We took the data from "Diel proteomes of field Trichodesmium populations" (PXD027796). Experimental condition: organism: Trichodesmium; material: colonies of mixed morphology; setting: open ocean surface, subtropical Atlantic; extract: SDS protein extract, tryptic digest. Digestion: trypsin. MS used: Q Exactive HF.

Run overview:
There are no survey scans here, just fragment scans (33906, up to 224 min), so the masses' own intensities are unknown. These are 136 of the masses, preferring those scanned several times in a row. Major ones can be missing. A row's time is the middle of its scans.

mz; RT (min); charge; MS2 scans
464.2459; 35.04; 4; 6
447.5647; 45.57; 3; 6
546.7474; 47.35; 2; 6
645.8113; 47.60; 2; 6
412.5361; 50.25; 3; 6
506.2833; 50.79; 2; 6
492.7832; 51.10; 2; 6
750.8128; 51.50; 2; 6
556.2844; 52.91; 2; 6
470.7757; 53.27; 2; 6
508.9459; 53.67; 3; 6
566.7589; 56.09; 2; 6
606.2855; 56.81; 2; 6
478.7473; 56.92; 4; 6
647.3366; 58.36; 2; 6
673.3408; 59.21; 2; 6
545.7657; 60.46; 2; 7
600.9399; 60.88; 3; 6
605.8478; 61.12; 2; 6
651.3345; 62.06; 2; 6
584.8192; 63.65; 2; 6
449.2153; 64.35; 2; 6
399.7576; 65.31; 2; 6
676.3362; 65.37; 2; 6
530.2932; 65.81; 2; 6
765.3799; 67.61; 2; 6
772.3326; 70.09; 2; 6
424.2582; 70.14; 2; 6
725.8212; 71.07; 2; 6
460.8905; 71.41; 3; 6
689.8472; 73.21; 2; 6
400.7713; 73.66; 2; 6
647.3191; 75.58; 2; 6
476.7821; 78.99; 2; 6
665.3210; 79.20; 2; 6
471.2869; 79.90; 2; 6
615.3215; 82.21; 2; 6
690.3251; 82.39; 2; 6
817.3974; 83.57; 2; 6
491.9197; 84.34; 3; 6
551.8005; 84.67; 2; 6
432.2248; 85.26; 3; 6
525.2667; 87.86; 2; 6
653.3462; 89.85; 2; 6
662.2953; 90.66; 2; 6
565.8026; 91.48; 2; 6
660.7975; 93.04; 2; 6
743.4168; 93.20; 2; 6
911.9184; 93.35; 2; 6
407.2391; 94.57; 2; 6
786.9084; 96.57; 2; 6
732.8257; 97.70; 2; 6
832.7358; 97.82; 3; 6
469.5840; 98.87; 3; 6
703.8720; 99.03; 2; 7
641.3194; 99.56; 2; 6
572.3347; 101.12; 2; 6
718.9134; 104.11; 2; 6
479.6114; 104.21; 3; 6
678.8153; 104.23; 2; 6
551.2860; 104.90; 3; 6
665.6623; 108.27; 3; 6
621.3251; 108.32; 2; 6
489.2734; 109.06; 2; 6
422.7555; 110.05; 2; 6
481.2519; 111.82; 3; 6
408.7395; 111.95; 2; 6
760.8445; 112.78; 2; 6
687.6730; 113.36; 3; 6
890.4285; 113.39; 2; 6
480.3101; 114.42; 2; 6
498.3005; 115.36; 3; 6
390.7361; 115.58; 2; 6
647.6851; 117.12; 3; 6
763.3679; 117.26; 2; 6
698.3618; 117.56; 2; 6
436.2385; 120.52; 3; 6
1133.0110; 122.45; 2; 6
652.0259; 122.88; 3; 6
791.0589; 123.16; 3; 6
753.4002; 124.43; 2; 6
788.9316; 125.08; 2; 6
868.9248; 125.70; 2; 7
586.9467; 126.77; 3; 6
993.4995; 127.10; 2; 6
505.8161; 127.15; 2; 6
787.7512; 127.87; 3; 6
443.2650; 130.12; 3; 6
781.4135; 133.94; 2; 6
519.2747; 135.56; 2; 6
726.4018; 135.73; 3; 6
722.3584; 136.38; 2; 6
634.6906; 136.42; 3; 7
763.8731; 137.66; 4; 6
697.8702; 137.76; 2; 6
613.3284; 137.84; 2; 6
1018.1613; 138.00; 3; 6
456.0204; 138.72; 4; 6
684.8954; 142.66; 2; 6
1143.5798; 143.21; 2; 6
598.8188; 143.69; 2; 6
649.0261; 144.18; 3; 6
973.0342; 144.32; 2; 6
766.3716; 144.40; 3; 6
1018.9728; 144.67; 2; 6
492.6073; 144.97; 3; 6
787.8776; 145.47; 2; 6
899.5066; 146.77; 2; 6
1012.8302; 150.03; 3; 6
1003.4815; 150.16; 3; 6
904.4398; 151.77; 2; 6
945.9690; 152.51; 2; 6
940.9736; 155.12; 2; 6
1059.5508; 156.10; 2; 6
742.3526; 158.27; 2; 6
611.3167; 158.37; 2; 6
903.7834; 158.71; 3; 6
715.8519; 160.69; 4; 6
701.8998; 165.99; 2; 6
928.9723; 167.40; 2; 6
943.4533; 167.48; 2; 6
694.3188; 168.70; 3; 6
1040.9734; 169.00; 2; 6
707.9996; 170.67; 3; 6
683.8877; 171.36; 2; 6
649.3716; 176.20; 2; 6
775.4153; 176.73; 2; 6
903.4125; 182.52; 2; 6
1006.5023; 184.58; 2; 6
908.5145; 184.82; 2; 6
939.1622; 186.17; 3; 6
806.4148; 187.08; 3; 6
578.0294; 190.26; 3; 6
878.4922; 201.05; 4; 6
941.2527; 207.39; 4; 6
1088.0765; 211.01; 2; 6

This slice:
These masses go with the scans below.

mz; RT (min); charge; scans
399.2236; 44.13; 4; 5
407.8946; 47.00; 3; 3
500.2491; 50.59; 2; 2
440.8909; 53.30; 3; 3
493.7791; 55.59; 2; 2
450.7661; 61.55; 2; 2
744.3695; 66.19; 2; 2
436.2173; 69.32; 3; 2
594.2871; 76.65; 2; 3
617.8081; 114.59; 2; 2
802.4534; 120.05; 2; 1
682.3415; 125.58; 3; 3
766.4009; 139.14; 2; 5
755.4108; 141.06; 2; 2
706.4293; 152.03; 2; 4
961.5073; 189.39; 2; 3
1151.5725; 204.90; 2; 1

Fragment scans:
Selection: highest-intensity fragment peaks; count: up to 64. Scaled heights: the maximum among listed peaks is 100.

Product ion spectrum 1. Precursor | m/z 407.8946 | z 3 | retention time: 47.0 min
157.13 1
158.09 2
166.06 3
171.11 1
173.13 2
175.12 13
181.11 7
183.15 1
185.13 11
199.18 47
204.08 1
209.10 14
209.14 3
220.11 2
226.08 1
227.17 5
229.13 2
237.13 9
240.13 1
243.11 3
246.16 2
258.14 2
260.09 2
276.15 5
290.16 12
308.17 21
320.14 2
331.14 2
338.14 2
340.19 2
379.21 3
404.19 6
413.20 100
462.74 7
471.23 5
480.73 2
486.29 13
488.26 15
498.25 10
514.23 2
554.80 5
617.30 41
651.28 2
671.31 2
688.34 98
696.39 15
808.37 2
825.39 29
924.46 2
Hits:
1) LIAVHAENQAR (very high)
Annotation: int IA-CO at 157.13 | y1-NH3 at 158.09 | int AV at 171.11 | y1 at 175.12 | int HA-CO at 181.11 | int IA at 185.13 | a2 at 199.18 | int HA at 209.10 | int VH-CO at 209.14 | b2 at 227.17 | y2-NH3 at 229.13 | int VH at 237.13 | int NQ at 243.11 | y2 at 246.16 | int AVH at 308.17 | int HAE-H2O at 320.14 | int HAE at 338.14 | int AVHA at 379.21 | y7-H2O 2+ at 404.19 | y7 2+ at 413.20 | y8 2+ at 462.74 | y4-NH3 at 471.23 | y4 at 488.26 | y9 2+ at 498.25 | y10 2+ at 554.80 | y5 at 617.30 | y6-NH3 at 671.31 | y6 at 688.34 | y7-NH3 at 808.37 | y7 at 825.39 | y8 at 924.46

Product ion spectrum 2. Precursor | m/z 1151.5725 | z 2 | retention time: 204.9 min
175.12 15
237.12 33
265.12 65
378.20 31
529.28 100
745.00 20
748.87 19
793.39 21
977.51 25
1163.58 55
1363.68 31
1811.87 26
Hits:
1) TYLLGDEFSIADIATYPWAR (high)
Annotation: y1 at 175.12 | a2 at 237.12 | b2 at 265.12 | b3 at 378.20 | y4 at 529.28 | y6 at 793.39 | y8 at 977.51 | y10 at 1163.58 | y12 at 1363.68 | y16 at 1811.87

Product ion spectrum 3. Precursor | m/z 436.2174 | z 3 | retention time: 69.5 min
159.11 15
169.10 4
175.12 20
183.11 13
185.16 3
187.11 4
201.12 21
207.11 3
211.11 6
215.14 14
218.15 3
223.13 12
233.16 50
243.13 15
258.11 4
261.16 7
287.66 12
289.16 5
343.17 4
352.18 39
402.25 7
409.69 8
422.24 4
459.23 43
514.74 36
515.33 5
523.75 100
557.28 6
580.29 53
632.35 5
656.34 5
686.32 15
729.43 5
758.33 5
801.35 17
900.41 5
Hits:
1) FLEVDEERNR (very high)
Annotation: y1 at 175.12 | int LE-CO at 215.14 | y3 2+ at 223.13 | a2 at 233.16 | int LE at 243.13 | b2 at 261.16 | y4 2+ at 287.66 | y2 at 289.16 | y5-H2O 2+ at 343.17 | y5 2+ at 352.18 | y6 2+ at 409.69 | y7 2+ at 459.23 | y8-H2O 2+ at 514.74 | y8 2+ at 523.75 | y4-NH3 at 557.28 | y9 2+ at 580.29 | y5-NH3 at 686.32 | y6-NH3 at 801.35 | y7-NH3 at 900.41
Likely interfering peptide: AADVIGAVR [z=2] - b3 at 258.11 | y4 at 402.25 | y5 at 515.33 | y7 at 729.43

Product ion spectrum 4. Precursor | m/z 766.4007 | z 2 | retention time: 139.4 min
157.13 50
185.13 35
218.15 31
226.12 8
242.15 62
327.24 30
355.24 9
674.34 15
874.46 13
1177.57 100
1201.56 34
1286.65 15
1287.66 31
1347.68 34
Hits:
1) ALGISTDTYVTGLAK with a sodium ion in place of a proton (+21.982 Da); the site is not settled (low)
Annotation: a2 at 157.13 | b2 at 185.13 | y2 at 218.15 | b3 at 242.15 | a4 at 327.24 | b4 at 355.24 | y13 2+ at 674.34 | y11 at 1177.57 | b12 at 1201.56 | y13 at 1347.68

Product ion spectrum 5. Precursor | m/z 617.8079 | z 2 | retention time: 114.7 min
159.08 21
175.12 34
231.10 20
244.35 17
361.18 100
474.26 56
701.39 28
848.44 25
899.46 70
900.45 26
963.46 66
Hits:
1) ASLDM(ox)NLLGER (very high)
Annotation: b2 at 159.08 | y1 at 175.12 | y3 at 361.18 | y4 at 474.26 | y6 at 701.39 | y7 at 848.44 | y8-CH4SO at 899.46 | y8 at 963.46

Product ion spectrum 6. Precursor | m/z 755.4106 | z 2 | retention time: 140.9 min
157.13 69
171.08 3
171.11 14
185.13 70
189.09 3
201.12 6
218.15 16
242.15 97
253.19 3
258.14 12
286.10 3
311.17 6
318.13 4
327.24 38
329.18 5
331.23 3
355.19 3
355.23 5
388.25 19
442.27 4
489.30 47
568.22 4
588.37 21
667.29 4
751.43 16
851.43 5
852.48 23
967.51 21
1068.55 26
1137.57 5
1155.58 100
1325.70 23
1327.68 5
Hits:
1) ALGISTDTYVTGLAK (very high)
Annotation: a2 at 157.13 | int ST-H2O at 171.08 | int LG at 171.11 | b2 at 185.13 | int ST at 189.09 | y2-NH3 at 201.12 | y2 at 218.15 | b3 at 242.15 | int GIS at 258.14 | int TDT at 318.13 | a4 at 327.24 | y3 at 331.23 | b4 at 355.23 | y4 at 388.25 | b5 at 442.27 | y5 at 489.30 | y6 at 588.37 | y7 at 751.43 | y8 at 852.48 | y9 at 967.51 | y10 at 1068.55 | y11-H2O at 1137.57 | y11 at 1155.58 | y13 at 1325.70

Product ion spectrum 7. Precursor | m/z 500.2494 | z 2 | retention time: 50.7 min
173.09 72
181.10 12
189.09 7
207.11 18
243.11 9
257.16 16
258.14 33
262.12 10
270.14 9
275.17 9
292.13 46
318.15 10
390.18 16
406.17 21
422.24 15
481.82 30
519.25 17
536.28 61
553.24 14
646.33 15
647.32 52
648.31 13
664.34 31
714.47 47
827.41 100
Hits:
1) TAYQNFQK (very high)
Annotation: b2 at 173.09 | int QN at 243.11 | y2-H2O at 257.16 | y2-NH3 at 258.14 | int NF at 262.12 | y2 at 275.17 | int YQ at 292.13 | b3-H2O at 318.15 | int QNF at 390.18 | int YQN at 406.17 | y3 at 422.24 | y4-NH3 at 519.25 | y4 at 536.28 | int YQNF at 553.24 | y5-NH3 at 647.32 | y5 at 664.34 | y6 at 827.41

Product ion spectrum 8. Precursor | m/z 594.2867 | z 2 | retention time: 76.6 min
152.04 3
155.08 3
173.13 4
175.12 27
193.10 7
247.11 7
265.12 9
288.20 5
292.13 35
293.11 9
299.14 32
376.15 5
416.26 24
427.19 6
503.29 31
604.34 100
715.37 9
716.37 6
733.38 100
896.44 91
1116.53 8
Hits:
1) AGYYETSGALR (very high)
Annotation: y1 at 175.12 | int YE-CO at 265.12 | y2 at 288.20 | b3 at 292.13 | int YE at 293.11 | y4 at 416.26 | y5 at 503.29 | y6 at 604.34 | y7-H2O at 715.37 | y7 at 733.38 | y8 at 896.44 | y10 at 1116.53

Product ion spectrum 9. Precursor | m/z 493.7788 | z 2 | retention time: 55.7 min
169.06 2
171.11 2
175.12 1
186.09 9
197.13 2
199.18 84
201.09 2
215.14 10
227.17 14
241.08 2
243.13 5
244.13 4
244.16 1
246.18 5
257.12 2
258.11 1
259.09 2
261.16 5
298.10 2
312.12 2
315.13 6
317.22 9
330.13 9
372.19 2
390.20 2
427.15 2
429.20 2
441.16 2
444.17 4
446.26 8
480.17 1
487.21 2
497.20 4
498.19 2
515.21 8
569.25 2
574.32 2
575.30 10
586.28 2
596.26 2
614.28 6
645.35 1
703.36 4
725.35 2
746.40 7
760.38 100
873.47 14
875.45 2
Hits:
1) LIGQEEAVK (very high)
Annotation: int IG at 171.11 | int GQ at 186.09 | a2 at 199.18 | int EA at 201.09 | b2 at 227.17 | int EE-H2O at 241.08 | y2 at 246.18 | int QE at 258.11 | int EE at 259.09 | int EEA-H2O at 312.12 | int GQE at 315.13 | y3 at 317.22 | int EEA at 330.13 | int EEAV at 429.20 | int GQEE at 444.17 | y4 at 446.26 | y5 at 575.30 | y6 at 703.36 | y7 at 760.38 | y8 at 873.47

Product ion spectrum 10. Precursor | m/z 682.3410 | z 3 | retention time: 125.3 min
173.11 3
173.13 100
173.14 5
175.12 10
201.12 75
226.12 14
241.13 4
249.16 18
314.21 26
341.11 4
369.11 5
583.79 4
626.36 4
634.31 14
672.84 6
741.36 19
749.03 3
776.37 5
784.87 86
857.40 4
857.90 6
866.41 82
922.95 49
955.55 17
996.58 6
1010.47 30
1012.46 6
Hits: unassigned

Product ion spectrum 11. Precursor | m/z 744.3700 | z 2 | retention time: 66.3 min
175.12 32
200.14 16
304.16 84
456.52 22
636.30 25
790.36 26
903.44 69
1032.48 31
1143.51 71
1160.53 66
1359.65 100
Hits:
1) KAQQELEE(me)AE(me)ER (very low)
2) KAQQELE(me)EAE(me)ER (very low)
3) KAQQELE(me)E(me)AEER (very low)
Annotation (top candidate): y1 at 175.12 | b2 at 200.14 | y2 at 304.16 | y10-NH3 2+ at 636.30 | y6 at 790.36 | y7 at 903.44 | y8 at 1032.48 | y9-NH3 at 1143.51 | y9 at 1160.53 | y11 at 1359.65

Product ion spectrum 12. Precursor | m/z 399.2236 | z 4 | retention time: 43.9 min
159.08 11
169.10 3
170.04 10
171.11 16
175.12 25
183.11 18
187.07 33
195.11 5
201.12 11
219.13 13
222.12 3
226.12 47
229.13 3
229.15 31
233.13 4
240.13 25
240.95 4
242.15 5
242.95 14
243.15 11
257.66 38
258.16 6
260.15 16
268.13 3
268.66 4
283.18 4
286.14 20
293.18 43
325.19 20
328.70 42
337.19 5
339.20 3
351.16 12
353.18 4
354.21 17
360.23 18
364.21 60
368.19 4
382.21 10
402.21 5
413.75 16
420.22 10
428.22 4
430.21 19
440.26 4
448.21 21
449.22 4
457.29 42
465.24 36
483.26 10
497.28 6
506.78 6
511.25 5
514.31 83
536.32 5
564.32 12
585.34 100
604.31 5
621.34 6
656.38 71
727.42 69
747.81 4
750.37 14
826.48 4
Hits:
1) EKPQVGEVAAAGPGKR (very high)
Annotation: int GE-CO at 159.08 | b3-H2O 2+ at 169.10 | int VA at 171.11 | y1 at 175.12 | int GE at 187.07 | int PQ at 226.12 | y4 2+ at 229.15 | b4-H2O 2+ at 233.13 | b2-H2O at 240.13 | int VAA at 242.15 | y8 3+ at 243.15 | y5 2+ at 257.66 | int VGE-H2O at 268.13 | int PGK at 283.18 | int VGE at 286.14 | y6 2+ at 293.18 | int PQV at 325.19 | y7 2+ at 328.70 | b3-H2O at 337.19 | int KPQ at 354.21 | y3 at 360.23 | y8 2+ at 364.21 | int PQVG at 382.21 | y9 2+ at 413.75 | y4-NH3 at 440.26 | y4 at 457.29 | b4-H2O at 465.24 | b4 at 483.26 | y5-NH3 at 497.28 | y11 2+ at 506.78 | int PQVGE at 511.25 | y5 at 514.31 | b5-H2O at 564.32 | y6 at 585.34 | b6-H2O at 621.34 | y7 at 656.38 | y8 at 727.42 | b7-H2O at 750.37 | y9 at 826.48

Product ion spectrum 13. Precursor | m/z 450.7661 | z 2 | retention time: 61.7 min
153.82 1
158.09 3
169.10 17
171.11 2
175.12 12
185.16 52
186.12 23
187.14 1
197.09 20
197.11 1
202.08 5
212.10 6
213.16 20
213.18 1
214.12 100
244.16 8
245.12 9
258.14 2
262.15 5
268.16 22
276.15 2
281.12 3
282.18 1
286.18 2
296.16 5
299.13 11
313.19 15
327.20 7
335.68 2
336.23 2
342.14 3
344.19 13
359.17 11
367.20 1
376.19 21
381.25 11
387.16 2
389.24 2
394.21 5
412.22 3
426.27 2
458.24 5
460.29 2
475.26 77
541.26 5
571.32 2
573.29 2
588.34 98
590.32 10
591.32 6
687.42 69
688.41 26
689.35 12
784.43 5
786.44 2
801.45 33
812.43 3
Hits: no confident match

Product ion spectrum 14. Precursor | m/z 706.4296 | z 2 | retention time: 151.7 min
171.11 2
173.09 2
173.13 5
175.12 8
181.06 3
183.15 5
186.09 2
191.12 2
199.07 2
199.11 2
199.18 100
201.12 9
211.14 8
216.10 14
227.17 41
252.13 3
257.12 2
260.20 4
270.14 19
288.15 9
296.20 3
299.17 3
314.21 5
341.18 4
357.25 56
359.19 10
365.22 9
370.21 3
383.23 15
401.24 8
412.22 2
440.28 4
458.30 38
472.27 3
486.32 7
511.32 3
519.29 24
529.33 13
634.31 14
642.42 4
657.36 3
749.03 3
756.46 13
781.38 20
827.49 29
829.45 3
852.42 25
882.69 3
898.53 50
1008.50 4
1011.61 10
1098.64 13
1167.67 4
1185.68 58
Hits:
1) LISSLAANLATPIK (very high)
Annotation: int TP-CO at 171.11 | int AT at 173.09 | int IS-CO at 173.13 | int PI-CO at 183.15 | int AN at 186.09 | int TP at 199.11 | a2 at 199.18 | int IS at 201.12 | int PI at 211.14 | b2 at 227.17 | int ATP-H2O at 252.13 | int AAN at 257.12 | y2 at 260.20 | int ATP at 270.14 | int ISS at 288.15 | b3-H2O at 296.20 | int ANL at 299.17 | b3 at 314.21 | y3 at 357.25 | int SSLA at 359.19 | int LAAN at 370.21 | b4-H2O at 383.23 | b4 at 401.24 | y4-H2O at 440.28 | y4 at 458.30 | y5-H2O at 511.32 | y5 at 529.33 | y6 at 642.42 | y7 at 756.46 | y8 at 827.49 | y9 at 898.53 | y10 at 1011.61 | y11 at 1098.64 | y12-H2O at 1167.67 | y12 at 1185.68
Likely interfering peptide: SQIDESSFTDGVAFDGSSIR [z=3] - y1 at 175.12 | b2 at 216.10 | y5 at 519.29 | y6 at 634.31 | y7 at 781.38 | y8 at 852.42 | y10 at 1008.50

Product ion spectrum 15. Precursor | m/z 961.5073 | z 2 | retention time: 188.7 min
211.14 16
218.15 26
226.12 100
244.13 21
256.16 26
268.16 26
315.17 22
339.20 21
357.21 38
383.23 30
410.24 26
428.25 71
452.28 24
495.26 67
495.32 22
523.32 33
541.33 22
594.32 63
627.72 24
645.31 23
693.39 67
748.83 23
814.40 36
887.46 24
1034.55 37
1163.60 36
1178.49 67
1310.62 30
Hits:
1) ATALALAM(ox)EGANVVVNYAK (very high)
Annotation: y2 at 218.15 | b3-H2O at 226.12 | b3 at 244.13 | int ALA at 256.16 | b4-H2O at 339.20 | b4 at 357.21 | b5-H2O at 410.24 | b5 at 428.25 | y4 at 495.26 | b6-H2O at 523.32 | b6 at 541.33 | y5 at 594.32 | y6 at 693.39 | y10 at 1034.55 | y11 at 1163.60 | y12 at 1310.62

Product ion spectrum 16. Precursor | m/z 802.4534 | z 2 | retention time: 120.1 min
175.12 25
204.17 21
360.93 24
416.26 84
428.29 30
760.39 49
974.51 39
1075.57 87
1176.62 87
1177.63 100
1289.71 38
Hits:
1) KSVLTTTIASAD(me)LGGR (very low)
2) KSVLTTTIASADLGGR(me) (very low)
Annotation (top candidate): y1 at 175.12 | b4 at 428.29 | y8 at 760.39 | y10 at 974.51 | y11 at 1075.57 | y12 at 1176.62 | y12 13C at 1177.63 | y13 at 1289.71

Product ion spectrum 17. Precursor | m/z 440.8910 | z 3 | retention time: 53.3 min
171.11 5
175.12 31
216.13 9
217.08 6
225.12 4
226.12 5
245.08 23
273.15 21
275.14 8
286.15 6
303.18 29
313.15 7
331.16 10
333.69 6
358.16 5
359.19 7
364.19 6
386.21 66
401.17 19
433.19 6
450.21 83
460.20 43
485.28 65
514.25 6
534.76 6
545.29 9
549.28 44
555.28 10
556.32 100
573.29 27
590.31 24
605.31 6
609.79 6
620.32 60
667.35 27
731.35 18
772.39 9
Hits:
1) SKDELQAVM(ox)QR (very high)
Annotation: int AV at 171.11 | y1 at 175.12 | b2 at 216.13 | int DE-CO at 217.08 | int DE at 245.08 | y4 2+ at 275.14 | y2-NH3 at 286.15 | y2 at 303.18 | b3-H2O at 313.15 | b3 at 331.16 | int DEL at 358.16 | y3-CH4SO at 386.21 | y3 at 450.21 | b4 at 460.20 | y4-CH4SO at 485.28 | a5 at 545.29 | y4 at 549.28 | b5-H2O at 555.28 | y5-CH4SO at 556.32 | b5 at 573.29 | y5 at 620.32 | y6-NH3 at 731.35 | b7 at 772.39

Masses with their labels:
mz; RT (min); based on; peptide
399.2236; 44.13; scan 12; EKPQVGEVAAAGPGKR
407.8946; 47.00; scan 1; LIAVHAENQAR
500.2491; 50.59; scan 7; TAYQNFQK
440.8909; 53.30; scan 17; SKDELQAVM(ox)QR
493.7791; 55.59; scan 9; LIGQEEAVK
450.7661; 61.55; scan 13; unlabelled
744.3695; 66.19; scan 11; KAQQELEE(me)AE(me)ER (only a guess)
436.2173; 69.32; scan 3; FLEVDEERNR
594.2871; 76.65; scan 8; AGYYETSGALR
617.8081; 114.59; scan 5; ASLDM(ox)NLLGER
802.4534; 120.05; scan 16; KSVLTTTIASAD(me)LGGR (only a guess)
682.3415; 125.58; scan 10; unlabelled
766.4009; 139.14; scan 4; ALGISTDTYVTGLAK + a sodium ion in place of a proton (+21.982 Da) (site open) (only a guess)
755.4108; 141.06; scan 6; ALGISTDTYVTGLAK
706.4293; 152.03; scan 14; LISSLAANLATPIK
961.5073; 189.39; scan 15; ATALALAM(ox)EGANVVVNYAK
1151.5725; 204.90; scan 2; TYLLGDEFSIADIATYPWAR